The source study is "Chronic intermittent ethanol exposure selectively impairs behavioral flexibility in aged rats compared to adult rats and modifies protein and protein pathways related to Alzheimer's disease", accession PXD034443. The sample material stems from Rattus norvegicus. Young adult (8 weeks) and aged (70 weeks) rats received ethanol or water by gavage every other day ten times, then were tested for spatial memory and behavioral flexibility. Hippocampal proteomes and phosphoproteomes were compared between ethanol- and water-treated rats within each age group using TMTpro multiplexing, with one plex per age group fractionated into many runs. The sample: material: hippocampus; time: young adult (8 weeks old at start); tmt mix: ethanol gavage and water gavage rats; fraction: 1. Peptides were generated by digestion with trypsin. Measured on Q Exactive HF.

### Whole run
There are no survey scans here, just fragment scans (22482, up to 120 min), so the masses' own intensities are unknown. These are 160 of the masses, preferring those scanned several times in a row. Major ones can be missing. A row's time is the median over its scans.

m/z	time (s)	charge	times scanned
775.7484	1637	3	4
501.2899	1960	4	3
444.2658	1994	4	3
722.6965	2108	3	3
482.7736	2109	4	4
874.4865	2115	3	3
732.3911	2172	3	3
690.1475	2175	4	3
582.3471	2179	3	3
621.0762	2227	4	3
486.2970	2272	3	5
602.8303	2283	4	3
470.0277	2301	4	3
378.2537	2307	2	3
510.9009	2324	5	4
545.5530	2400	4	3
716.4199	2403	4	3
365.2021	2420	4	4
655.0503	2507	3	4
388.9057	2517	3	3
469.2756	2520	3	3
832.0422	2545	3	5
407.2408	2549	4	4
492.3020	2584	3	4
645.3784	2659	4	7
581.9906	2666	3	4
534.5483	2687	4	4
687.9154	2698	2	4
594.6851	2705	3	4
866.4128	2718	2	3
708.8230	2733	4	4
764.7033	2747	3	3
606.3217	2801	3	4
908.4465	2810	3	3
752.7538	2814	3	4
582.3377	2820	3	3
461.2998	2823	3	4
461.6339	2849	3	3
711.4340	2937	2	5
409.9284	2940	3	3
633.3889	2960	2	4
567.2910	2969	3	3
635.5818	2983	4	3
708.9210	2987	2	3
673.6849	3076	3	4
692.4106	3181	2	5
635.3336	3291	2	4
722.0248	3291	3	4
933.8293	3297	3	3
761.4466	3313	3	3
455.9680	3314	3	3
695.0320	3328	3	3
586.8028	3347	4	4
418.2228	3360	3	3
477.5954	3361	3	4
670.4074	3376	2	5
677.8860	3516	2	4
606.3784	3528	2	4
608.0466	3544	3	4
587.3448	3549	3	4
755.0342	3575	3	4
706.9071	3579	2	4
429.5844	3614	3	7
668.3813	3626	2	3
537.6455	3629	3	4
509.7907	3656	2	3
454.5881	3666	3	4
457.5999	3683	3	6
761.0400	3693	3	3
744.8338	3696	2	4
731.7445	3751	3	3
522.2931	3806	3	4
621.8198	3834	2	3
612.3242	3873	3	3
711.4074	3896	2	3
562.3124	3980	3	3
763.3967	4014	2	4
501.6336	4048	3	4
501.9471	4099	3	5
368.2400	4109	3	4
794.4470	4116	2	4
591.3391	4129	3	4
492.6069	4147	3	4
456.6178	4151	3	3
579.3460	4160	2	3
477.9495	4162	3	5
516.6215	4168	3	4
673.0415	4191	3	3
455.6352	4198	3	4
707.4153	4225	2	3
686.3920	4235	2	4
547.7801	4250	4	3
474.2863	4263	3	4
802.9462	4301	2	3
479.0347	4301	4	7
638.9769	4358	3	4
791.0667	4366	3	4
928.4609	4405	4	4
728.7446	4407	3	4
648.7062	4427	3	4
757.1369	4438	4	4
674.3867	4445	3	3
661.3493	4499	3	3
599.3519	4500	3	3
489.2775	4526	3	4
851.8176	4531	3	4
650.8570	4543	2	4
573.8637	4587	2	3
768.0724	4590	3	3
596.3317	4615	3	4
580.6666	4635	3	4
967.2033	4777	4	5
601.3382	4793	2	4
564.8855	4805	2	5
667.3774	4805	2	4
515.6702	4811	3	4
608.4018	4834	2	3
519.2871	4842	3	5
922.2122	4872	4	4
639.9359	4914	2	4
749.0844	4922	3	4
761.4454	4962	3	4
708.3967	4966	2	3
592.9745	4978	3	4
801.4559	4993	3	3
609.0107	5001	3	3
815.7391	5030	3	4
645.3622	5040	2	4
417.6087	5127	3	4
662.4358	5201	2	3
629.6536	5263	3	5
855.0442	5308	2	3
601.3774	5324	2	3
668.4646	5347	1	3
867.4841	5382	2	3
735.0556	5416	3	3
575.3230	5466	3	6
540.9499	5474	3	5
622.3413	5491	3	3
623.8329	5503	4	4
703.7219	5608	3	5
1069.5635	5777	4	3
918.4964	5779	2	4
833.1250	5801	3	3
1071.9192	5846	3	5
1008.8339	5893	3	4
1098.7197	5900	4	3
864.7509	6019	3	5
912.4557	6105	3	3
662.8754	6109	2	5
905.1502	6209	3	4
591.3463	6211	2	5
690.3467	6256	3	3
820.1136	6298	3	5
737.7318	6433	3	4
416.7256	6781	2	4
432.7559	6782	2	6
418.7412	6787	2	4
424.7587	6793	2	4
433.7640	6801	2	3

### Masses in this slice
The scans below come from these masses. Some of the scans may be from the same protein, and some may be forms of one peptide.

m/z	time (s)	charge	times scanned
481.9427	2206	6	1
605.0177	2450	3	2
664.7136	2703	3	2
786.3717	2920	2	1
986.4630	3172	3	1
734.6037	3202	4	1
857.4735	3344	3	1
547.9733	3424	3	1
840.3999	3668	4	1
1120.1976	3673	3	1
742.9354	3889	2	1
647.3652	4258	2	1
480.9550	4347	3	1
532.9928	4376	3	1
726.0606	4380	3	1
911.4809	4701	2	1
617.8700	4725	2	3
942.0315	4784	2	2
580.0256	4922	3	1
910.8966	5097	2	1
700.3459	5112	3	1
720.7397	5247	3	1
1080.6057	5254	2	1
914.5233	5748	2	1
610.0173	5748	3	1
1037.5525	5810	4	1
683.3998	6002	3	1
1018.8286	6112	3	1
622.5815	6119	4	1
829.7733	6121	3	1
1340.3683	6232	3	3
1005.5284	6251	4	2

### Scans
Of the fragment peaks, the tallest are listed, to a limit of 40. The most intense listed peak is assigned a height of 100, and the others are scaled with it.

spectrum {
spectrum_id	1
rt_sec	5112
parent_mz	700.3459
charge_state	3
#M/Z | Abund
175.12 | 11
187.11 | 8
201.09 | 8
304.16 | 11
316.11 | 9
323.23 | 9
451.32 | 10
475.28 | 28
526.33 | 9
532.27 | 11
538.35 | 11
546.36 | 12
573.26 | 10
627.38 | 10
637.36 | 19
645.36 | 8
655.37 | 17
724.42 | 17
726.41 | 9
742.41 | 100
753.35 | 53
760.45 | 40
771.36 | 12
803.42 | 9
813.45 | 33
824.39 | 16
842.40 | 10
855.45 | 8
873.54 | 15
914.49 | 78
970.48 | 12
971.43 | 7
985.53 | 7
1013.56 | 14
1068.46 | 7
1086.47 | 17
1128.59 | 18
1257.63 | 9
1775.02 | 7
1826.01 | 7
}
Top candidate: (tmtpro)-ST(ph)PTAEDVTAPLVEER (likely); (tmtpro)-S(ph)TPTAEDVTAPLVEER (long shot)
The site of the modification is ambiguous.
Protein: Microtubule-associated protein tau (Mapt, P19332)
Annotation, taking the likeliest candidate: 175.12 y1, 201.09 int(AE), 304.16 y2, 316.11 int(AED), 475.28 b2-H3PO4, 532.27 y4, 573.26 b2, 645.36 y5, 742.41 y6, 753.35 b4-H2O, 771.36 b4, 813.45 y7, 824.39 b5-H2O, 842.40 b5, 914.49 y8, 971.43 b6, 1013.56 y9, 1068.46 b7-H2O, 1086.47 b7, 1128.59 y10, 1257.63 y11

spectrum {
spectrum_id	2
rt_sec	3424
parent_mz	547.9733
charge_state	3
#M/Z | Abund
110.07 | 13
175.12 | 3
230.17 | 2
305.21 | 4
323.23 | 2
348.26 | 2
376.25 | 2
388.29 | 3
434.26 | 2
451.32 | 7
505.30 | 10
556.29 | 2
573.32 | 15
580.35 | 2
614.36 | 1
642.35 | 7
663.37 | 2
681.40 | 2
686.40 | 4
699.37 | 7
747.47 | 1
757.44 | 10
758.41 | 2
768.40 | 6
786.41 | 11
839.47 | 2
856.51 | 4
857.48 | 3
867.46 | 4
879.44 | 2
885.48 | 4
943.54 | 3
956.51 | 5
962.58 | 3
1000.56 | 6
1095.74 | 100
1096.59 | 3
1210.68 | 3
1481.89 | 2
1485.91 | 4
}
Top candidate: (tmtpro)-AEHGSVALPAVMR (near certain)
Protein: Talin 2 (Tln2, D3ZA84)
Annotation: 110.07 Imm-H, 175.12 y1, 305.21 whole tag, 348.26 a1, 376.25 b1, 505.30 b2, 556.29 y5-NH3, 573.32 y5, 614.36 a3, 642.35 b3, 686.40 y6, 699.37 b4, 757.44 y7, 758.41 a5, 768.40 b5-H2O, 786.41 b5, 856.51 y8, 857.48 a6, 867.46 b6-H2O, 885.48 b6, 943.54 y9, 956.51 b7, 1000.56 y10

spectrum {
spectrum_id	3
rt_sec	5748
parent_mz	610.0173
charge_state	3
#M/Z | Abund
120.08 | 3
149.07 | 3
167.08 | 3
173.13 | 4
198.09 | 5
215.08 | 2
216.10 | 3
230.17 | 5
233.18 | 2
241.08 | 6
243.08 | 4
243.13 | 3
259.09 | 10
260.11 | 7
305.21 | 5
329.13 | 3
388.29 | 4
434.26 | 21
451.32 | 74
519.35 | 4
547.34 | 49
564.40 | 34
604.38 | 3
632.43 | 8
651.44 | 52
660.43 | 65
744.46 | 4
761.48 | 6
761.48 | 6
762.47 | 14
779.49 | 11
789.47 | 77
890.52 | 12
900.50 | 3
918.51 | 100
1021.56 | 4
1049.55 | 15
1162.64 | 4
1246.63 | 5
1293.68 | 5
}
Top candidate: (tmtpro)-ELLEEMQSLK(tmtpro) (near certain)
Protein: Serine/threonine-protein kinase MRCK beta (Cdc42bpb, Q7TT49)
Annotation: 198.09 int(QS-H2O), 216.10 int(QS), 241.08 int(EE-H2O), 243.13 int(LE), 259.09 int(EE), 260.11 int(MQ), 305.21 whole tag, 434.26 b1, 451.32 y1, 519.35 a2, 547.34 b2, 564.40 y2, 632.43 a3, 651.44 y3, 660.43 b3, 761.48 a4, 761.48 y4-H2O, 762.47 y4-NH3, 779.49 y4, 789.47 b4, 890.52 a5, 900.50 b5-H2O, 918.51 b5, 1021.56 a6, 1049.55 b6, 1246.63 b8-H2O

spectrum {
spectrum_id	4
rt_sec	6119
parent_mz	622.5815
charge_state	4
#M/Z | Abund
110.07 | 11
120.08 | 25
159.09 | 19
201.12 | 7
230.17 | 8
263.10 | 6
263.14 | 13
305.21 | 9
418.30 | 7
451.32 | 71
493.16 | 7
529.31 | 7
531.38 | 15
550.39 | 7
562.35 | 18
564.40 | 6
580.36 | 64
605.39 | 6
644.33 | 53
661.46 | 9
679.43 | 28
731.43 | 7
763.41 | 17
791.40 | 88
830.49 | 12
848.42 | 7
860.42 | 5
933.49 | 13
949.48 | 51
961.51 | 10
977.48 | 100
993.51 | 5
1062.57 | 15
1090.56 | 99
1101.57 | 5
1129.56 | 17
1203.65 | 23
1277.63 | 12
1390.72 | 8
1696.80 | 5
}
Top candidate: (tmtpro)-SHDFWLLFDDDIVEK(tmtpro) (near certain)
Protein: Ubiquitin carboxyl-terminal hydrolase 12 (Usp12, D0RB01)
Annotation: 110.07 Imm-H, 120.08 Imm-F, 159.09 Imm-W, 263.10 int(DF), 305.21 whole tag, 451.32 y1, 493.16 int(FDDD), 529.31 b2, 562.35 y2-H2O, 580.36 y2, 644.33 b3, 679.43 y3, 763.41 a4, 791.40 b4, 949.48 a5, 977.48 b5, 1062.57 a6, 1090.56 b6, 1203.65 b7

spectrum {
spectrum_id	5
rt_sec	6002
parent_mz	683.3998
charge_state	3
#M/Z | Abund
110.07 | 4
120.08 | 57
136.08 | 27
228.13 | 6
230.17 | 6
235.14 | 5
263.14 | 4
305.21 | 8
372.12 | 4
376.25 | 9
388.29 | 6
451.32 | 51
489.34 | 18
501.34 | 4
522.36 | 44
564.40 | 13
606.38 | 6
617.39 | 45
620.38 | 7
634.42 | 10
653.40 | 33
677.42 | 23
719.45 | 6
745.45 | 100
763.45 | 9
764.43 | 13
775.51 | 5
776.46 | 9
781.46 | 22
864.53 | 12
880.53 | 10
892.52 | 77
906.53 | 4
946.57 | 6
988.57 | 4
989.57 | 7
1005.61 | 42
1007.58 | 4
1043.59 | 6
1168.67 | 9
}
Top candidate: (tmtpro)-ALQQFLYVQMAK(tmtpro) (near certain)
Protein: SPT6 homolog, histone chaperone and transcription elongation factor (Supt6h, F1LR36)
Annotation: 120.08 Imm-F, 136.08 Imm-Y, 228.13 int(VQ), 235.14 int(YV-CO), 263.14 int(YV), 305.21 whole tag, 376.25 b1, 451.32 y1, 489.34 b2, 522.36 y2, 617.39 b3, 653.40 y3, 745.45 b4, 763.45 y4-H2O, 764.43 y4-NH3, 781.46 y4, 864.53 a5, 880.53 y5, 892.52 b5, 1005.61 b6, 1043.59 y6, 1168.67 b7

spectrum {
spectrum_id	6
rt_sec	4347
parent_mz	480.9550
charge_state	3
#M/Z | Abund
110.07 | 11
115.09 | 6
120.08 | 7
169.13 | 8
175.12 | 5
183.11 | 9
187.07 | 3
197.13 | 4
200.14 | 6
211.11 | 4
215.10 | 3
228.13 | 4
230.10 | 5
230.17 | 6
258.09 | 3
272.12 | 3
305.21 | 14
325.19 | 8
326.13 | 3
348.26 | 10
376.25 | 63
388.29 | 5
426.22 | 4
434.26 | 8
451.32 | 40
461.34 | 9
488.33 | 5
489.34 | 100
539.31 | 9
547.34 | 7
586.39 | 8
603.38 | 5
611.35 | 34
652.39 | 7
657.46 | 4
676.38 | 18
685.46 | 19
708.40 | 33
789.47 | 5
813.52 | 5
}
Top candidate: (tmtpro)-ELEIILNHR (very likely)
Protein: Transient receptor potential cation channel subfamily C member 5 (Trpc5, Q8VD38)
Annotation: 110.07 Imm-H, 175.12 y1, 305.21 whole tag, 426.22 y3, 434.26 b1, 539.31 y4, 547.34 b2, 652.39 y5, 676.38 b3, 789.47 b4

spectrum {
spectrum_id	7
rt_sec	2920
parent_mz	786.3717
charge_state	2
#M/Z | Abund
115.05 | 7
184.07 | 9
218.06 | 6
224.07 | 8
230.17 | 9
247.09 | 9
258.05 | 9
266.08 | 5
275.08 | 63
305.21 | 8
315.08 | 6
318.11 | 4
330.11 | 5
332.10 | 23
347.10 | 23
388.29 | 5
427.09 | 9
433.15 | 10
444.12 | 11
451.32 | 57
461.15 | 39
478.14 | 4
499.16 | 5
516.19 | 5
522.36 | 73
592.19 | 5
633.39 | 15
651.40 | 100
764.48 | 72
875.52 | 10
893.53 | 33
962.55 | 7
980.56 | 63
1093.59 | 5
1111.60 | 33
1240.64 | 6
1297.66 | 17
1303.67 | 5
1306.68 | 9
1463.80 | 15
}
Top candidate: NC(cam)GEMSEIEAK(tmtpro) (near certain)
Protein: Talin 2 (Tln2, D3ZA84)
Annotation: 218.06 int(C(cam)G), 247.09 a2, 258.05 b2-NH3, 275.08 b2, 305.21 whole tag, 315.08 b3-NH3, 332.10 b3, 347.10 int(C(cam)GE), 433.15 a4, 444.12 b4-NH3, 451.32 y1, 461.15 b4, 478.14 int(C(cam)GEM), 522.36 y2, 592.19 b5, 633.39 y3-H2O, 651.40 y3, 764.48 y4, 875.52 y5-H2O, 893.53 y5, 962.55 y6-H2O, 980.56 y6, 1093.59 y7-H2O, 1111.60 y7, 1240.64 y8, 1297.66 y9

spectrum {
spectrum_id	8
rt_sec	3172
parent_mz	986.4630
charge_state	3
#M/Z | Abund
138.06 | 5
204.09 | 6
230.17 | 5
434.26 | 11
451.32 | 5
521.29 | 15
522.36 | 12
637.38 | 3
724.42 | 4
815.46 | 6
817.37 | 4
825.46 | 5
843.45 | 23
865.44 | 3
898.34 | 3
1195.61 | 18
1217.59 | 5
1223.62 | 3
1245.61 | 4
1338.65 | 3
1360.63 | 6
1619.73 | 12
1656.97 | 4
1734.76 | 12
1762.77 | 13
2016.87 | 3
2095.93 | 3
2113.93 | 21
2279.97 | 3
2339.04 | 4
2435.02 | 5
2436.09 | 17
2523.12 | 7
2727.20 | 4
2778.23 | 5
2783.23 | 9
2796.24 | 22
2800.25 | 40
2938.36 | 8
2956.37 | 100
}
Top candidate: (tmtpro)-ESPPQPPADDGSEEPGSETSDAK(tmtpro) plus a sodium ion in place of a proton (+21.982 Da), site not determined (very likely)
Protein: Microtubule-associated protein tau (Mapt, P19332)
Annotation: 434.26 b1, 451.32 y1, 521.29 b2, 522.36 y2, 637.38 y3, 724.42 y4, 815.46 a5, 825.46 y5, 843.45 b5, 1195.61 y9, 1223.62 b9, 1338.65 b10, 1619.73 y13, 1734.76 y14, 1762.77 b14

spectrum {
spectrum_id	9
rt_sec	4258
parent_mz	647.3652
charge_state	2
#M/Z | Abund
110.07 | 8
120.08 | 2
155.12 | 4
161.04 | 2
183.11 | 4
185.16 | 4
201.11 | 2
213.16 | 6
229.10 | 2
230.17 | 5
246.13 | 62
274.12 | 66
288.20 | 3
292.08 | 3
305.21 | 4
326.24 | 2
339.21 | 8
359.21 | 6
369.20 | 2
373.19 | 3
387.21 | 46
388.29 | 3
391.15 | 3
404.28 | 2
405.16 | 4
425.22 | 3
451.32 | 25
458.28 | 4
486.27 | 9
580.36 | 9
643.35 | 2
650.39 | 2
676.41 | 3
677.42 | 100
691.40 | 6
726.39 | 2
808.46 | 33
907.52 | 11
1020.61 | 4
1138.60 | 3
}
Top candidate: C(cam)IIVMPEK(tmtpro) (near certain)
Protein: Cystathionine beta-synthase (Cbs, P32232)
Annotation: 185.16 int(IV-CO), 201.11 int(MP-CO), 213.16 int(IV), 229.10 int(MP), 246.13 a2, 274.12 b2, 305.21 whole tag, 326.24 int(IIV), 359.21 a3, 369.20 b3-H2O, 387.21 b3, 451.32 y1, 458.28 a4, 486.27 b4, 580.36 y2, 677.42 y3, 808.46 y4, 907.52 y5, 1020.61 y6

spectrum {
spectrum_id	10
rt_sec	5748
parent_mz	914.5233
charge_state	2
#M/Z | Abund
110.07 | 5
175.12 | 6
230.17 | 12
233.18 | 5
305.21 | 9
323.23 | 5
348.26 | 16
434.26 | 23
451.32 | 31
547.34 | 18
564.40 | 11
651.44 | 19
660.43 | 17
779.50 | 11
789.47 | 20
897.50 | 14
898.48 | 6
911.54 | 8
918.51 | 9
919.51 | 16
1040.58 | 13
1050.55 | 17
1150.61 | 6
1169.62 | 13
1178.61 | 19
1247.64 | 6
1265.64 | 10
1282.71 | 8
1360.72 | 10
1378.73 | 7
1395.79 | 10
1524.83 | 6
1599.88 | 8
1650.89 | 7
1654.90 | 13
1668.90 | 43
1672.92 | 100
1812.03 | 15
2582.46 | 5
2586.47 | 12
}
Same neutral mass as scan 3, in a different charge state and at about the same time. Shared peaks include scan 3's b2, b3, b4, b5, y1, y2, y3 and y4.
Top candidate: (tmtpro)-ELLEEMQSLK(tmtpro) (near certain)
Protein: Serine/threonine-protein kinase MRCK beta (Cdc42bpb, Q7TT49)
Annotation: 305.21 whole tag, 434.26 b1, 451.32 y1, 547.34 b2, 564.40 y2, 651.44 y3, 660.43 b3, 779.50 y4, 789.47 b4, 918.51 b5, 1150.61 y7-H2O

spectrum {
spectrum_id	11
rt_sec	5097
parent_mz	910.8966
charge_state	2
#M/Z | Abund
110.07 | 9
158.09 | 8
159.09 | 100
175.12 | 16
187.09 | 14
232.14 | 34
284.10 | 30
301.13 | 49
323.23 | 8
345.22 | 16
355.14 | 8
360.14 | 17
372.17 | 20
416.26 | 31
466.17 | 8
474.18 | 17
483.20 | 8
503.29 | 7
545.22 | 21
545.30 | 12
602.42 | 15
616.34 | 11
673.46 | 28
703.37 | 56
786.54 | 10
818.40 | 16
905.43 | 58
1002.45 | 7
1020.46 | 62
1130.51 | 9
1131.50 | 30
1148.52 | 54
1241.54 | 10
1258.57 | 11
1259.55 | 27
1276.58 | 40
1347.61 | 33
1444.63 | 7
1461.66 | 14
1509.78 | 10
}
Top candidate: (ac)-MWNAQQDSDSAEALGR (near certain)
Protein: Glutamate carboxypeptidase 2 (Folh1, P70627)
Annotation: 158.09 y1-NH3, 159.09 Imm-W, 175.12 y1, 232.14 y2, 301.13 int(WN), 345.22 y3, 360.14 b2, 372.17 int(WNA), 416.26 y4, 474.18 b3, 545.22 b4, 545.30 y5, 616.34 y6, 703.37 y7, 818.40 y8, 905.43 y9, 1002.45 y10-H2O, 1020.46 y10, 1130.51 y11-H2O, 1131.50 y11-NH3, 1148.52 y11, 1258.57 y12-H2O, 1259.55 y12-NH3, 1276.58 y12, 1347.61 y13, 1444.63 y14-NH3, 1461.66 y14

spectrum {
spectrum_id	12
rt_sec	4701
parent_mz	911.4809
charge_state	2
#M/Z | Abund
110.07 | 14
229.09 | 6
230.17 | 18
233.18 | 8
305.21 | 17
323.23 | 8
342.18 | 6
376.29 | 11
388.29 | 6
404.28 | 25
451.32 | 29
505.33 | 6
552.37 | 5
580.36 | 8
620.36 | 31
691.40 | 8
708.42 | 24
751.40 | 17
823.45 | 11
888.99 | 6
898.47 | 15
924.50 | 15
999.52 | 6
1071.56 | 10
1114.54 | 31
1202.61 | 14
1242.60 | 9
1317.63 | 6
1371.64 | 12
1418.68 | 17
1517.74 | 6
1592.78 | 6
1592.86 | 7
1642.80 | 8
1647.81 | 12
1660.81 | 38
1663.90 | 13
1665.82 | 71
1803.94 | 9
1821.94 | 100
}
Top candidate: (tmtpro)-VTDMFTDQEK(tmtpro) (near certain)
Protein: Coiled-coil domain-containing protein 90B, mitochondrial (Ccdc90b, Q4V897)
Annotation: 305.21 whole tag, 376.29 a1, 404.28 b1, 451.32 y1, 505.33 b2, 580.36 y2, 620.36 b3, 691.40 y3-NH3, 708.42 y3, 751.40 b4, 823.45 y4, 898.47 b5, 924.50 y5, 999.52 b6, 1071.56 y6, 1114.54 b7, 1202.61 y7, 1242.60 b8, 1317.63 y8, 1371.64 b9, 1418.68 y9

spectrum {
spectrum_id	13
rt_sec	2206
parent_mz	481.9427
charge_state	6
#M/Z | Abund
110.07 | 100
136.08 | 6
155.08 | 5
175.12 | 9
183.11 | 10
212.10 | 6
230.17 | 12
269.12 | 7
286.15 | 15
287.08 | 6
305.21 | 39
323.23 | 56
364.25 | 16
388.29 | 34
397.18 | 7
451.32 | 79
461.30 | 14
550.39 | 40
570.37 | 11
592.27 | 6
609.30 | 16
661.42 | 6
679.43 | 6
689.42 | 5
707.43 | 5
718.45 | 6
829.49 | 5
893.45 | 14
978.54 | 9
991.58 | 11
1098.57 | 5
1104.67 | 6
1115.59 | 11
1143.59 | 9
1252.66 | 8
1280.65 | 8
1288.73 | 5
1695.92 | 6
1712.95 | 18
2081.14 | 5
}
Top candidate: (tmtpro)-C(cam)GSLGNIHHK(tmtpro)PGGGQVEVK(tmtpro) (very likely)
Protein: Microtubule-associated protein tau (Mapt, P19332)
Annotation: 110.07 Imm-H, 155.08 int(PG), 212.10 int(PGG), 269.12 int(PGGG), 305.21 whole tag, 397.18 int(PGGGQ), 451.32 y1, 550.39 y2, 570.37 int(HK(tmtpro)), 609.30 b3, 661.42 y3-H2O, 679.43 y3, 707.43 int(HHK(tmtpro)), 893.45 b6, 1115.59 a8, 1143.59 b8, 1252.66 a9, 1280.65 b9, 1695.92 b10-NH3, 1712.95 b10

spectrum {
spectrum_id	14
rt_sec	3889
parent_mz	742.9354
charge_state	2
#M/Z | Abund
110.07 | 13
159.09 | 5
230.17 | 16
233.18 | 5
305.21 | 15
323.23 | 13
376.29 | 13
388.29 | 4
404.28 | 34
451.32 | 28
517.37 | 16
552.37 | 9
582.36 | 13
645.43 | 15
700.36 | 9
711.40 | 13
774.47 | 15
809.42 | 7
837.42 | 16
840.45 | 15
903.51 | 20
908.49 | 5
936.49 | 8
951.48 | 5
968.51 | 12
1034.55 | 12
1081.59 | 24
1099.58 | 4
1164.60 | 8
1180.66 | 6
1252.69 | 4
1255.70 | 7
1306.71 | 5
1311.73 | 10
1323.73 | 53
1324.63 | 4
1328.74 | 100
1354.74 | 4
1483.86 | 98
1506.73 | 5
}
Top candidate: (tmtpro)-VLQEEMK(tmtpro) (near certain)
Protein: Elongation factor-like GTPase 1 (Efl1, A6JCK4)
Annotation: 305.21 whole tag, 376.29 a1, 404.28 b1, 451.32 y1, 517.37 b2, 582.36 y2, 645.43 b3, 711.40 y3, 774.47 b4, 840.45 y4, 903.51 b5, 951.48 y5-NH3, 968.51 y5, 1034.55 b6, 1081.59 y6

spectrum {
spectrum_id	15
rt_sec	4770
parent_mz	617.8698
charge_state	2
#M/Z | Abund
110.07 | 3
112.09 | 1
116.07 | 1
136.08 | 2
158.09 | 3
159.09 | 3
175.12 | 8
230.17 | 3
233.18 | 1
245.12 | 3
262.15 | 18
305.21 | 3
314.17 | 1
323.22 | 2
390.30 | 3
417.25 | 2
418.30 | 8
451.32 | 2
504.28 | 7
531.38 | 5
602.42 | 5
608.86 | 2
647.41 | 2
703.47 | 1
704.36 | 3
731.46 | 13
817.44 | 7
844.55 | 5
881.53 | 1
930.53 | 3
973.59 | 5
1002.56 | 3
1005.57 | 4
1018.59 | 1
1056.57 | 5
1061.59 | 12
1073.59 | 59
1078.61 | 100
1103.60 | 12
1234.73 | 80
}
Top candidate: (tmtpro)-LIAELESR (near certain)
Protein: Surfeit locus protein 1 (Surf1, Q9QXU2)
Annotation: 112.09 Imm-R-NH3, 158.09 y1-NH3, 175.12 y1, 245.12 y2-NH3, 262.15 y2, 305.21 whole tag, 314.17 int(IAE), 390.30 a1, 418.30 b1, 504.28 y4, 531.38 b2, 602.42 b3, 608.86 parent-H2O++, 703.47 a4, 704.36 y6, 731.46 b4, 817.44 y7, 844.55 b5, 973.59 b6, 1234.73 parent

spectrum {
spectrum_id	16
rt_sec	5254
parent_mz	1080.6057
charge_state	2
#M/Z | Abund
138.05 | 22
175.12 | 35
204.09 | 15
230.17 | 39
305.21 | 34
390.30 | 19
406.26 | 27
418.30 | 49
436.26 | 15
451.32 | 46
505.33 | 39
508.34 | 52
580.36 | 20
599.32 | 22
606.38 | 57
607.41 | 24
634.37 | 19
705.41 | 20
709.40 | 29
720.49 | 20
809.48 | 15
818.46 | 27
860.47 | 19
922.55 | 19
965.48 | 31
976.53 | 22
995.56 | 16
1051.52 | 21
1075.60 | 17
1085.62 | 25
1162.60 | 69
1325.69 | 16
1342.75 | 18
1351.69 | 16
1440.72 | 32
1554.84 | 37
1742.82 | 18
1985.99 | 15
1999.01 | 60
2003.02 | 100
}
Top candidate: (tmtpro)-TVTPDASVYSDIVGK(tmtpro) (near certain)
Protein: TBC1 domain family member 24 (Tbc1d24, A0A0G2K5B0)
Annotation: 305.21 whole tag, 406.26 b1, 451.32 y1, 505.33 b2, 508.34 y2, 606.38 b3, 607.41 y3, 720.49 y4, 818.46 b5, 922.55 y6, 976.53 b7, 1075.60 b8, 1085.62 y7, 1325.69 b10, 1342.75 y10, 1440.72 b11, 1554.84 y12

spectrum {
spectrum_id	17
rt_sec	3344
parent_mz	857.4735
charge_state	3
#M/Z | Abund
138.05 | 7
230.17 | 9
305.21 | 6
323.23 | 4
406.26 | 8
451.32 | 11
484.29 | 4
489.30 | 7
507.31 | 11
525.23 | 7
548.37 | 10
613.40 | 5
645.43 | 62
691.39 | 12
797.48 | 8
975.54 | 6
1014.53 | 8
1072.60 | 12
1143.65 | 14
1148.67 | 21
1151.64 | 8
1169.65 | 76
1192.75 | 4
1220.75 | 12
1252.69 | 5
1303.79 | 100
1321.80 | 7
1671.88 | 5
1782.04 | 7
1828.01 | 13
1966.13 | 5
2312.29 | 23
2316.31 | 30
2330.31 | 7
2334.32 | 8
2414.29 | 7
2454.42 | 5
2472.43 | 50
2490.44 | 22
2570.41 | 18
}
Top candidate: (tmtpro)-TTPSPK(tmtpro)T(ph)PPGSGEPPK(tmtpro) (near certain)
Protein: Microtubule-associated protein tau (Mapt, P19332)
Annotation: 305.21 whole tag, 406.26 b1, 451.32 y1, 489.30 b2-H2O, 507.31 b2, 525.23 int(PPGSGE), 548.37 y2, 645.43 y3, 691.39 b4, 975.54 y7, 1072.60 y8, 1151.64 y9-H2O, 1169.65 y9, 1192.75 a6, 1220.75 b6, 1252.69 y10-H3PO4, 1303.79 b7-H3PO4, 1782.04 y12-H3PO4, 1828.01 b13-H3PO4, 1966.13 y14-H3PO4, 2570.41 parent

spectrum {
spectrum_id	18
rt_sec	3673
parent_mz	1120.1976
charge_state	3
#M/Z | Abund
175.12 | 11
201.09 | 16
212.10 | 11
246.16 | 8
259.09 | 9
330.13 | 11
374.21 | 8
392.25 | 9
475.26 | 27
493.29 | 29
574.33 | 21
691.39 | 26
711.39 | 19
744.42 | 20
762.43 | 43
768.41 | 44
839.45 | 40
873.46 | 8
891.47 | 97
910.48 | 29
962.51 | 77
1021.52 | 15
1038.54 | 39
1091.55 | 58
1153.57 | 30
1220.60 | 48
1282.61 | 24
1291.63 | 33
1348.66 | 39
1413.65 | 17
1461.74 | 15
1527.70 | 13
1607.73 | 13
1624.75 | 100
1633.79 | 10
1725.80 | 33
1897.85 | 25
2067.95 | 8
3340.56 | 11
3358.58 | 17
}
Top candidate: (tmtpro)-STPTAEAEEAGIGDTPNMEDQAAGHVTQAR (near certain)
Protein: a variant or close relative of Microtubule-associated protein tau (Mapt, P19332)
Annotation: 175.12 y1, 201.09 int(AE), 212.10 int(PN), 246.16 y2, 259.09 int(EE), 330.13 int(EAE), 374.21 y3, 392.25 b1, 475.26 y4, 493.29 b2, 574.33 y5, 691.39 b4, 711.39 y6, 744.42 b5-H2O, 762.43 b5, 768.41 y7, 839.45 y8, 873.46 b6-H2O, 891.47 b6, 910.48 y9, 962.51 b7, 1021.52 y10-NH3, 1038.54 y10, 1091.55 b8, 1153.57 y11, 1220.60 b9, 1282.61 y12, 1291.63 b10, 1348.66 b11, 1413.65 y13, 1461.74 b12, 1527.70 y14, 1607.73 y15-NH3, 1624.75 y15, 1633.79 b14, 1725.80 y16, 1897.85 y18, 2067.95 y20, 3358.58 parent

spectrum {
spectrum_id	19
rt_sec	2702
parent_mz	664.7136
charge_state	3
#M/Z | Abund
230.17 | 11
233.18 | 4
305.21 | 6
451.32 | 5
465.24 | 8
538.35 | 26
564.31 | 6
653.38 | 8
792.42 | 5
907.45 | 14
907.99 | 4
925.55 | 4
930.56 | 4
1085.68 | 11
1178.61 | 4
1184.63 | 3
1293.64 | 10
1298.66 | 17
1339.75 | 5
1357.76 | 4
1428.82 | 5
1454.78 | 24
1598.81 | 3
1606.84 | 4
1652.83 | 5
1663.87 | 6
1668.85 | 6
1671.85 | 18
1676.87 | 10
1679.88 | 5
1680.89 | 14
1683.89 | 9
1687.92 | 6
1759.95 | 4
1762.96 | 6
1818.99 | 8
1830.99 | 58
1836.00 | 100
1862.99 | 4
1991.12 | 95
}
Top candidate: (tmtpro)-C(cam)VVEDK(tmtpro)N(deam)SK(tmtpro) (near certain)
Protein: Limbic system-associated membrane protein (Lsamp, Q62813)
Annotation: 305.21 whole tag, 451.32 y1, 465.24 b1, 538.35 y2, 564.31 b2, 653.38 y3, 792.42 b4, 907.45 b5, 1085.68 y4, 1339.75 b6, 1428.82 y7, 1454.78 b7

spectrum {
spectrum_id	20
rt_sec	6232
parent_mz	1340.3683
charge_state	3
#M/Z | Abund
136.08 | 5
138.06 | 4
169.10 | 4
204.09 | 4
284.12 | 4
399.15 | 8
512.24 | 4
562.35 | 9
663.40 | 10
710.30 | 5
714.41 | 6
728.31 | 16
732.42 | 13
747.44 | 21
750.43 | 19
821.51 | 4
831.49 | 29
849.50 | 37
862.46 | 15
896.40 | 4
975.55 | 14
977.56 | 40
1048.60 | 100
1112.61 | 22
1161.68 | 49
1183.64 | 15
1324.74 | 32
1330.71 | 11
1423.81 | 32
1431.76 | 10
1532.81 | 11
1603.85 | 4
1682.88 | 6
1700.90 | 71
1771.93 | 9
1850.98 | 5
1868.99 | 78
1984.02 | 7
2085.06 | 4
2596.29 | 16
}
Top candidate: (tmtpro)-GSITSVQAIYVPADDLTDPAPATTFAHLDATTVLSR (near certain)
Protein: ATP synthase F(1) complex catalytic subunit beta, mitochondrial (Atp5f1b, P10719)
Annotation: 136.08 Imm-Y, 169.10 int(PA), 284.12 int(PAD), 399.15 int(PADD), 512.24 int(PADDL), 562.35 b3, 663.40 b4, 732.42 b5-H2O, 747.44 y7, 750.43 b5, 821.51 a6, 831.49 b6-H2O, 849.50 b6, 862.46 y8, 975.55 y9, 977.56 b7, 1048.60 b8, 1112.61 y10, 1161.68 b9, 1183.64 y11, 1324.74 b10, 1330.71 y12, 1423.81 b11, 1431.76 y13, 1532.81 y14, 1603.85 y15, 1682.88 y16-H2O, 1700.90 y16, 1771.93 y17, 1850.98 y18-H2O, 1868.99 y18, 1984.02 y19, 2085.06 y20, 2596.29 y25

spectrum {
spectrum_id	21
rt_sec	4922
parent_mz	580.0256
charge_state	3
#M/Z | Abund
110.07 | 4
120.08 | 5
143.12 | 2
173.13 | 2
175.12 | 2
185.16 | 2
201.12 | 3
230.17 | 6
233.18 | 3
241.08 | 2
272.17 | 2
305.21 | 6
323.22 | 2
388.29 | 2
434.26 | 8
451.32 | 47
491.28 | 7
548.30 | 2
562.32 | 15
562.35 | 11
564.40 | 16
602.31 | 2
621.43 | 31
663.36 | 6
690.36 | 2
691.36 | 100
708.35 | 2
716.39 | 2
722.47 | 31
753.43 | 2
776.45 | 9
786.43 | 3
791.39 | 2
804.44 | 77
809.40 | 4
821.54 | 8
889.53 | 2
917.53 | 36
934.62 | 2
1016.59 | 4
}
Top candidate: (tmtpro)-EQEILVTGIK(tmtpro) (near certain)
Protein: ATP synthase F(1) complex catalytic subunit beta, mitochondrial (Atp5f1b, P10719)
Annotation: 173.13 int(VT-CO), 201.12 int(VT), 305.21 whole tag, 434.26 b1, 451.32 y1, 562.32 b2, 564.40 y2, 621.43 y3, 663.36 a3, 691.36 b3, 722.47 y4, 776.45 a4, 786.43 b4-H2O, 804.44 b4, 821.54 y5, 889.53 a5, 917.53 b5, 934.62 y6, 1016.59 b6

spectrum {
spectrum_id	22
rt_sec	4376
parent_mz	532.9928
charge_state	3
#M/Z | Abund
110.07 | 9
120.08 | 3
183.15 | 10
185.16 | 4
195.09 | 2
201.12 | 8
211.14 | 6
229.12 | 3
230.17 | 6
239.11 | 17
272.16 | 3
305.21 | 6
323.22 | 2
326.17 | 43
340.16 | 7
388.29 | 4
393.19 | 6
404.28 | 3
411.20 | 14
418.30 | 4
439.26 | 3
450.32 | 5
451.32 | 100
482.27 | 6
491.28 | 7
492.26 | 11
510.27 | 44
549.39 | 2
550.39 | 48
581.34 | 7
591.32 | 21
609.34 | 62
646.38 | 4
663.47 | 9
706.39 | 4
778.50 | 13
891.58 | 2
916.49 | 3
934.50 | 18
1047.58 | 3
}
Top candidate: no confident match

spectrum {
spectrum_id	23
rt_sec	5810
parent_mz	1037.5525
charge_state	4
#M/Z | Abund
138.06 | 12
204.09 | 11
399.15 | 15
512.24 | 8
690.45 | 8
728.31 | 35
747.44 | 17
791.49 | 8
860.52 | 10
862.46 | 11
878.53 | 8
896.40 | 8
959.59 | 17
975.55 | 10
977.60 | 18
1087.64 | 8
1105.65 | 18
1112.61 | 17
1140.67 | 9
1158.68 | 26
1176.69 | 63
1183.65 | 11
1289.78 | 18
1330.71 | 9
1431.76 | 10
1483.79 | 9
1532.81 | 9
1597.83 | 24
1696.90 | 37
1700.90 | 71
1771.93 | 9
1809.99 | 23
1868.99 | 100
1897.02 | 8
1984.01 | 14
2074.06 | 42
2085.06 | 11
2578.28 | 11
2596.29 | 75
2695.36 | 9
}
Relative to scan 20, this peptide measures about 128.10 Da heavier. The peaks in common include that scan's y13, y14, y16, y17, y18, y19, y20 and y25. Moved by the same mass: that scan's b3 to 690.45 (b4 here), b4 to 791.49 (b5 here), b5 to 878.53 (b6 here), b6 to 977.60 (b7 here), b7 to 1105.65 (b8 here).
Top candidate: K(tmtpro)GSITSVQAIYVPADDLTDPAPATTFAHLDATTVLSR (likely); (tmtpro)-KGSITSVQAIYVPADDLTDPAPATTFAHLDATTVLSR (long shot)
The site of the modification is ambiguous.
Protein: ATP synthase F(1) complex catalytic subunit beta, mitochondrial (Atp5f1b, P10719)
Annotation, taking the likeliest candidate: 399.15 int(PADD), 512.24 int(PADDL), 690.45 b4, 747.44 y7, 791.49 b5, 862.46 y8, 878.53 b6, 959.59 b7-H2O, 975.55 y9, 977.60 b7, 1087.64 b8-H2O, 1105.65 b8, 1112.61 y10, 1158.68 b9-H2O, 1176.69 b9, 1183.65 y11, 1289.78 b10, 1330.71 y12, 1431.76 y13, 1532.81 y14, 1700.90 y16, 1771.93 y17, 1868.99 y18, 1984.01 y19, 2085.06 y20, 2578.28 y25-H2O, 2596.29 y25, 2695.36 y26

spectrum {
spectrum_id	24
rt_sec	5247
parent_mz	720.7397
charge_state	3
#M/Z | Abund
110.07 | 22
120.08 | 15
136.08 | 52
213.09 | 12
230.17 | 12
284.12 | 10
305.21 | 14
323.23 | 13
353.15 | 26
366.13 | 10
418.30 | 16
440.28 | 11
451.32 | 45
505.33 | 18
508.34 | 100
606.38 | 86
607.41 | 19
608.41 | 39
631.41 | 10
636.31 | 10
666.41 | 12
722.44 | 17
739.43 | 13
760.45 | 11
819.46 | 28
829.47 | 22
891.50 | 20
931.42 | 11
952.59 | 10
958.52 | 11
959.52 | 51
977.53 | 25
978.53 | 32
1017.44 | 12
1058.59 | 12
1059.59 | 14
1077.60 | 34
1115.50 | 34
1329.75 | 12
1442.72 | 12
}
Same neutral mass as scan 16, at another charge and at about the same time. Shared peaks include that scan's b2, b3, y1, y2 and y3.
Top candidate: (tmtpro)-TVTPDASVYSDIVGK(tmtpro) (very likely)
Protein: TBC1 domain family member 24 (Tbc1d24, A0A0G2K5B0)
Annotation: 136.08 Imm-Y, 284.12 int(PDA), 305.21 whole tag, 366.13 int(YSD), 451.32 y1, 505.33 b2, 508.34 y2, 606.38 b3, 607.41 y3, 958.52 b7-H2O

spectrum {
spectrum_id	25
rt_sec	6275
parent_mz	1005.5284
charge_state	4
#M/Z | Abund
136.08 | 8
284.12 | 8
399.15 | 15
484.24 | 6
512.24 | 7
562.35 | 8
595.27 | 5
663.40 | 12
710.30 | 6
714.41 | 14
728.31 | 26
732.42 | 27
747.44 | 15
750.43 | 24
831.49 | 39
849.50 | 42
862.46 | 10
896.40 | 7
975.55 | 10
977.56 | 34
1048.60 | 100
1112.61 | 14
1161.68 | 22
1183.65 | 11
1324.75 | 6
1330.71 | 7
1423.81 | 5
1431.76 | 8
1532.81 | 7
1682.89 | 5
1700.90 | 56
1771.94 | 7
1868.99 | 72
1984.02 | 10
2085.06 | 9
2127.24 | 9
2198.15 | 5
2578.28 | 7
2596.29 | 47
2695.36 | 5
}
The same neutral mass as scan 20, at another charge. The peaks in common include scan 20's y13, y14, y16, y17, y18, y19, y20 and y25.
Top candidate: (tmtpro)-GSITSVQAIYVPADDLTDPAPATTFAHLDATTVLSR (near certain)
Protein: ATP synthase F(1) complex catalytic subunit beta, mitochondrial (Atp5f1b, P10719)
Annotation: 136.08 Imm-Y, 284.12 int(PAD), 399.15 int(PADD), 512.24 int(PADDL), 562.35 b3, 663.40 b4, 732.42 b5-H2O, 747.44 y7, 750.43 b5, 831.49 b6-H2O, 849.50 b6, 862.46 y8, 975.55 y9, 977.56 b7, 1048.60 b8, 1112.61 y10, 1161.68 b9, 1183.65 y11, 1324.75 b10, 1330.71 y12, 1423.81 b11, 1431.76 y13, 1532.81 y14, 1682.89 y16-H2O, 1700.90 y16, 1771.94 y17, 1868.99 y18, 1984.02 y19, 2085.06 y20, 2198.15 y21, 2578.28 y25-H2O, 2596.29 y25, 2695.36 y26

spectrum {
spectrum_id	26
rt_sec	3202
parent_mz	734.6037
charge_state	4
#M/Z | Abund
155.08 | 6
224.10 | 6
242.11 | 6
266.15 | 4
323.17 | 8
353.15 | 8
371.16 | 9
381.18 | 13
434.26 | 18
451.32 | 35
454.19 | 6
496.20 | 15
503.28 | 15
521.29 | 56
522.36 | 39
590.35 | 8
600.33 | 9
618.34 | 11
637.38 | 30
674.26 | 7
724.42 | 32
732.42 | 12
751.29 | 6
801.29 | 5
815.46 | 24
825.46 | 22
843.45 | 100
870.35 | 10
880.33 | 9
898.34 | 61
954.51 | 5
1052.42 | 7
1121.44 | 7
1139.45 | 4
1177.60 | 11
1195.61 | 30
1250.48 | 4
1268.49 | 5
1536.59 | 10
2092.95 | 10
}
Compared with scan 8, this peptide measures about 21.98 Da lighter. The peaks in common include that scan's b2, b5, y1, y2, y3, y4, y5 and y9.
Top candidate: (tmtpro)-ESPPQPPADDGSEEPGSETSDAK(tmtpro) (near certain)
Protein: Microtubule-associated protein tau (Mapt, P19332)
Annotation: 155.08 int(PG), 224.10 int(PGS-H2O), 242.11 int(PGS), 266.15 int(PPA), 323.17 int(PPQ), 371.16 int(EPGS), 381.18 int(PPAD), 434.26 b1, 451.32 y1, 496.20 int(PPADD), 503.28 b2-H2O, 521.29 b2, 522.36 y2, 590.35 a3, 600.33 b3-H2O, 618.34 b3, 637.38 y3, 724.42 y4, 815.46 a5, 825.46 y5, 843.45 b5, 954.51 y6, 1177.60 y9-H2O, 1195.61 y9, 2092.95 y18

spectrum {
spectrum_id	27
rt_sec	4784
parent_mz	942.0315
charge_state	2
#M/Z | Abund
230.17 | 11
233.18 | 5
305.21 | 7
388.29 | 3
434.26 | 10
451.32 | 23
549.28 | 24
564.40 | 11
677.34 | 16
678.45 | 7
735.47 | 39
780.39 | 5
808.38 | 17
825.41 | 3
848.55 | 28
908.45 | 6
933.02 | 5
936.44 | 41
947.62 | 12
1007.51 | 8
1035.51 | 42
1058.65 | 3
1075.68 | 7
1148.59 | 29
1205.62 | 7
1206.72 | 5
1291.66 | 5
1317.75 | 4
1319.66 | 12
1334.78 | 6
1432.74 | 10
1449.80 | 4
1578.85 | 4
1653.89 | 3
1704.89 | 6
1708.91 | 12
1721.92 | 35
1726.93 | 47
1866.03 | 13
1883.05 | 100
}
Top candidate: (tmtpro)-EDQMQVIGNLK(tmtpro) (near certain)
Protein: Talin 2 (Tln2, D3ZA84)
Annotation: 305.21 whole tag, 434.26 b1, 451.32 y1, 549.28 b2, 564.40 y2, 677.34 b3, 678.45 y3, 735.47 y4, 780.39 a4, 808.38 b4, 848.55 y5, 908.45 a5, 933.02 parent-H2O++, 936.44 b5, 947.62 y6, 1007.51 a6, 1035.51 b6, 1058.65 y7-NH3, 1075.68 y7, 1148.59 b7, 1205.62 b8, 1206.72 y8, 1291.66 a9, 1317.75 y9-NH3, 1319.66 b9, 1334.78 y9, 1432.74 b10, 1449.80 y10, 1883.05 parent

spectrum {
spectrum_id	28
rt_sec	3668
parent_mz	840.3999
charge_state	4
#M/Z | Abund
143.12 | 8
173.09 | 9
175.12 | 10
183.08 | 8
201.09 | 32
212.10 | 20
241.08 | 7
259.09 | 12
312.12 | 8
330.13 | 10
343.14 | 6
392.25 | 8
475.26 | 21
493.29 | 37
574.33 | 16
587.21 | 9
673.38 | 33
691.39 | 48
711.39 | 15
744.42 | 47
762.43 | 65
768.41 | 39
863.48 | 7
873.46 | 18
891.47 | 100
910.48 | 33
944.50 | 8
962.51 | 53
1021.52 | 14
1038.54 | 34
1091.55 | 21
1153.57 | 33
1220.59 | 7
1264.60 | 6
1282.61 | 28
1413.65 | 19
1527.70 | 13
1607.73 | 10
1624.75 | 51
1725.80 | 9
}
The same neutral mass as scan 18, at another charge and at about the same time. Shared peaks include that scan's y9, y10, y11, y12, y13, y14, y15 and y16.
Top candidate: (tmtpro)-STPTAEAEEAGIGDTPNMEDQAAGHVTQAR (near certain)
Protein: a variant or close relative of Microtubule-associated protein tau (Mapt, P19332)
Annotation: 173.09 int(TA), 175.12 y1, 183.08 int(AE-H2O), 201.09 int(AE), 212.10 int(PN), 241.08 int(EE-H2O), 259.09 int(EE), 312.12 int(EAE-H2O), 330.13 int(EAE), 343.14 int(PNM), 392.25 b1, 475.26 y4, 493.29 b2, 574.33 y5, 587.21 int(PNMED), 673.38 b4-H2O, 691.39 b4, 711.39 y6, 744.42 b5-H2O, 762.43 b5, 768.41 y7, 863.48 a6, 873.46 b6-H2O, 891.47 b6, 910.48 y9, 944.50 b7-H2O, 962.51 b7, 1021.52 y10-NH3, 1038.54 y10, 1091.55 b8, 1153.57 y11, 1220.59 b9, 1264.60 y12-H2O, 1282.61 y12, 1413.65 y13, 1527.70 y14, 1607.73 y15-NH3, 1624.75 y15, 1725.80 y16

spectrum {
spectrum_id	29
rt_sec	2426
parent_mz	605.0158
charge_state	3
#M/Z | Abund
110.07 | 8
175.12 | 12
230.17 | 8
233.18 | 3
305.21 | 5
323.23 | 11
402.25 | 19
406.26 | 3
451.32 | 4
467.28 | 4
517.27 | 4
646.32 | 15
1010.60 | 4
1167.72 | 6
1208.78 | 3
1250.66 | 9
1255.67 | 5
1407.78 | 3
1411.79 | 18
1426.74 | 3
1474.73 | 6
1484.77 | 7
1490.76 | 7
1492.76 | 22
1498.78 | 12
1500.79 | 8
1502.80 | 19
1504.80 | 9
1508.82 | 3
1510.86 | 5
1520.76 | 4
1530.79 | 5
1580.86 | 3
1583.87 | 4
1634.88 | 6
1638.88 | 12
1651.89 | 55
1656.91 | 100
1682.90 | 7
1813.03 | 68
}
Top candidate: (tmtpro)-TLTK(tmtpro)DEDVQR (near certain)
Protein: Serine/threonine-protein kinase MRCK beta (Cdc42bpb, Q7TT49)
Annotation: 175.12 y1, 305.21 whole tag, 402.25 y3, 406.26 b1, 517.27 y4, 646.32 y5, 1167.72 b5, 1407.78 y9, 1411.79 b7, 1510.86 b8, 1813.03 parent

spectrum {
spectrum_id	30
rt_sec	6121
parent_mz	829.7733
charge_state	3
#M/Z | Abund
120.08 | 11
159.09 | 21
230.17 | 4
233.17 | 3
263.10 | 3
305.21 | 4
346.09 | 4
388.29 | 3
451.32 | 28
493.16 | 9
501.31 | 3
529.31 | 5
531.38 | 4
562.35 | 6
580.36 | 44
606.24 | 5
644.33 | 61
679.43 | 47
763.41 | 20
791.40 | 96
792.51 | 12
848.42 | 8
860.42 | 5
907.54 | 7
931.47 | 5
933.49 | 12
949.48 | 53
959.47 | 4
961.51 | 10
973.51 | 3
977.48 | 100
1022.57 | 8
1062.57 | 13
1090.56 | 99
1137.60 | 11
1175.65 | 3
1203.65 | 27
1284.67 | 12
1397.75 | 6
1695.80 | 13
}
Same neutral mass as scan 4, in a different charge state and at about the same time. The peaks in common include that scan's b3, b4, b5, b6, b7, y1, y2 and y3.
Top candidate: (tmtpro)-SHDFWLLFDDDIVEK(tmtpro) (near certain)
Protein: Ubiquitin carboxyl-terminal hydrolase 12 (Usp12, D0RB01)
Annotation: 120.08 Imm-F, 159.09 Imm-W, 263.10 int(DF), 305.21 whole tag, 346.09 int(DDD), 451.32 y1, 493.16 int(FDDD), 501.31 a2, 529.31 b2, 562.35 y2-H2O, 580.36 y2, 644.33 b3, 679.43 y3, 763.41 a4, 791.40 b4, 792.51 y4, 907.54 y5, 949.48 a5, 959.47 b5-H2O, 977.48 b5, 1022.57 y6, 1062.57 a6, 1090.56 b6, 1137.60 y7, 1175.65 a7, 1203.65 b7, 1284.67 y8, 1397.75 y9, 1695.80 b11

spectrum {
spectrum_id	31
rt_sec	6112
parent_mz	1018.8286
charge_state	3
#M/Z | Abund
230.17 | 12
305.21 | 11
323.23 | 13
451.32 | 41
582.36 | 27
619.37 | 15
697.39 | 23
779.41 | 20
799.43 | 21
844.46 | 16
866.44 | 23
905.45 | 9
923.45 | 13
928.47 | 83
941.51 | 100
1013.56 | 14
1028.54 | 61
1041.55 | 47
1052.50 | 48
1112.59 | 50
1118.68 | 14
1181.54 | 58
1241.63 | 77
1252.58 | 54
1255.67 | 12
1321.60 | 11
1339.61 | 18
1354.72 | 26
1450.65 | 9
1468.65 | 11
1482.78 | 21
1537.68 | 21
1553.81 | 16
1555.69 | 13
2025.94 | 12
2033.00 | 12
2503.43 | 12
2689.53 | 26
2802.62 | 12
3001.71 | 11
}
Top candidate: (tmtpro)-SLNC(cam)SGEEASESLMNLSPFDMK(tmtpro) (near certain)
Protein: Phosphorylase b kinase regulatory subunit (Phka2, A0A8I6A710)
Annotation: 305.21 whole tag, 451.32 y1, 582.36 y2, 619.37 b3, 697.39 y3, 779.41 b4, 844.46 y4, 866.44 b5, 905.45 b6-H2O, 923.45 b6, 928.47 y14-H2O++, 941.51 y5, 1028.54 y6, 1052.50 b7, 1181.54 b8, 1252.58 b9, 1255.67 y8, 1321.60 b10-H2O, 1339.61 b10, 1450.65 b11-H2O, 1468.65 b11, 1482.78 y10-NH3, 1537.68 b12-H2O, 1555.69 b12

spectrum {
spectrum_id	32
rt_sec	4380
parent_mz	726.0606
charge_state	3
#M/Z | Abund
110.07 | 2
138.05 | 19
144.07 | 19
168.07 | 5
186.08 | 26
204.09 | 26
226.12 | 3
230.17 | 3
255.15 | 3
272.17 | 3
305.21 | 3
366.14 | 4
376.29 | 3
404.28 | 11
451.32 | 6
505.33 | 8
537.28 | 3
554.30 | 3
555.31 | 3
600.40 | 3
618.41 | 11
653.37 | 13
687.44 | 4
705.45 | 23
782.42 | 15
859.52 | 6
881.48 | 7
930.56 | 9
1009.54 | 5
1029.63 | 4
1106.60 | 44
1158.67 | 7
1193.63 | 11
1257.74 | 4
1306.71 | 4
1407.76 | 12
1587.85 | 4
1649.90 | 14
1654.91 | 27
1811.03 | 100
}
Top candidate: (tmtpro)-VTISPGAVEVPGQPR, carrying O-linked sugar of composition HexNAc1Hex1 (+365.132 Da) at an undetermined site (very likely)
Protein: Aggrecan core protein (Acan, P07897)
Annotation: 138.05 oxonium HexNAc fragment, 144.07 oxonium HexNAc fragment, 168.07 oxonium HexNAc-2H2O, 186.08 oxonium HexNAc-H2O, 204.09 oxonium HexNAc, 226.12 int(QP), 255.15 y2-NH3, 272.17 y2, 305.21 whole tag, 366.14 oxonium HexHexNAc, 376.29 a1, 404.28 b1, 505.33 b2, 537.28 y5-NH3, 554.30 y5, 600.40 b3-H2O, 618.41 b3, 653.37 y6, 687.44 b4-H2O, 705.45 b4, 782.42 y7, 859.52 b6, 881.48 y8, 930.56 b7, 1009.54 y10, 1029.63 b8, 1106.60 y11, 1158.67 b9, 1193.63 y12, 1257.74 b10, 1306.71 y13, 1407.76 y14, 1811.03 Y0

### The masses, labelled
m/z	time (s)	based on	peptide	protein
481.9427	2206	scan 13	(tmtpro)-C(cam)GSLGNIHHK(tmtpro)PGGGQVEVK(tmtpro)	Mapt
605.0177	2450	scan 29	(tmtpro)-TLTK(tmtpro)DEDVQR	Cdc42bpb
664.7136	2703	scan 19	(tmtpro)-C(cam)VVEDK(tmtpro)N(deam)SK(tmtpro)	Lsamp
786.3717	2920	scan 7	NC(cam)GEMSEIEAK(tmtpro)	Tln2
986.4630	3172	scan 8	(tmtpro)-ESPPQPPADDGSEEPGSETSDAK(tmtpro) + a sodium ion in place of a proton (+21.982 Da) (site open)	Mapt
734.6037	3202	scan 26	(tmtpro)-ESPPQPPADDGSEEPGSETSDAK(tmtpro)	Mapt
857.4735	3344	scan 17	(tmtpro)-TTPSPK(tmtpro)T(ph)PPGSGEPPK(tmtpro)	Mapt
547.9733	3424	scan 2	(tmtpro)-AEHGSVALPAVMR	Tln2
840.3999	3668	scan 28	(tmtpro)-STPTAEAEEAGIGDTPNMEDQAAGHVTQAR	a variant or close relative of Mapt
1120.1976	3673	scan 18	(tmtpro)-STPTAEAEEAGIGDTPNMEDQAAGHVTQAR	a variant or close relative of Mapt
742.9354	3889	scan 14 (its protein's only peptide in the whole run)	(tmtpro)-VLQEEMK(tmtpro)	Efl1 (rests on one peptide)
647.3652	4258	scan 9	C(cam)IIVMPEK(tmtpro)	Cbs
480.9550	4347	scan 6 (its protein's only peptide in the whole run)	(tmtpro)-ELEIILNHR	Trpc5 (rests on one peptide)
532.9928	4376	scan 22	unlabelled	-
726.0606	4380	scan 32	(tmtpro)-VTISPGAVEVPGQPR + O-linked sugar of composition HexNAc1Hex1 (+365.132 Da) (site open)	Acan
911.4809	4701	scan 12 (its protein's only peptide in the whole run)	(tmtpro)-VTDMFTDQEK(tmtpro)	Ccdc90b (rests on one peptide)
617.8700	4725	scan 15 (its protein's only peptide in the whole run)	(tmtpro)-LIAELESR	Surf1 (rests on one peptide)
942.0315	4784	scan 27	(tmtpro)-EDQMQVIGNLK(tmtpro)	Tln2
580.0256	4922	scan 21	(tmtpro)-EQEILVTGIK(tmtpro)	Atp5f1b
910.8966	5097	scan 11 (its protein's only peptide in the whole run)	(ac)-MWNAQQDSDSAEALGR	Folh1 (rests on one peptide)
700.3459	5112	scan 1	(tmtpro)-ST(ph)PTAEDVTAPLVEER (site uncertain)	Mapt
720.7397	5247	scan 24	(tmtpro)-TVTPDASVYSDIVGK(tmtpro)	Tbc1d24
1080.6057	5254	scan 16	(tmtpro)-TVTPDASVYSDIVGK(tmtpro)	Tbc1d24
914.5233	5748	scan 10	(tmtpro)-ELLEEMQSLK(tmtpro)	Cdc42bpb
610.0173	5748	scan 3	(tmtpro)-ELLEEMQSLK(tmtpro)	Cdc42bpb
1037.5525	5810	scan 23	K(tmtpro)GSITSVQAIYVPADDLTDPAPATTFAHLDATTVLSR (site uncertain)	Atp5f1b
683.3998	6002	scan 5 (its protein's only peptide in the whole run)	(tmtpro)-ALQQFLYVQMAK(tmtpro)	Supt6h (rests on one peptide)
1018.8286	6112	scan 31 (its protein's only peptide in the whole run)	(tmtpro)-SLNC(cam)SGEEASESLMNLSPFDMK(tmtpro)	Phka2 (rests on one peptide)
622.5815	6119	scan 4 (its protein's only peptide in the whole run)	(tmtpro)-SHDFWLLFDDDIVEK(tmtpro)	Usp12 (rests on one peptide)
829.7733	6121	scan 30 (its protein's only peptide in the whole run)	(tmtpro)-SHDFWLLFDDDIVEK(tmtpro)	Usp12 (rests on one peptide)
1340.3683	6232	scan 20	(tmtpro)-GSITSVQAIYVPADDLTDPAPATTFAHLDATTVLSR	Atp5f1b
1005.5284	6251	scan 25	(tmtpro)-GSITSVQAIYVPADDLTDPAPATTFAHLDATTVLSR	Atp5f1b

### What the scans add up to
- Scans 1, 8, 13, 17, 18, 26 and 28: 5 peptides of Microtubule-associated protein tau (Mapt, P19332) or of its close relatives.
- Scans 2, 7 and 27: 3 peptides of Talin 2 (Tln2, D3ZA84). These scans cover residues 290-300, 447-459 and 1300-1310 of its 2559 residues.
- Scans 3, 10 and 29: 2 peptides of Serine/threonine-protein kinase MRCK beta (Cdc42bpb, Q7TT49). These scans cover residues 423-432 and 920-929 of its 1713 residues.
- Scans 20, 21, 23 and 25: 3 peptides of ATP synthase F(1) complex catalytic subunit beta, mitochondrial (Atp5f1b, P10719). These scans cover residues 179-188 and 351-387 of its 529 residues.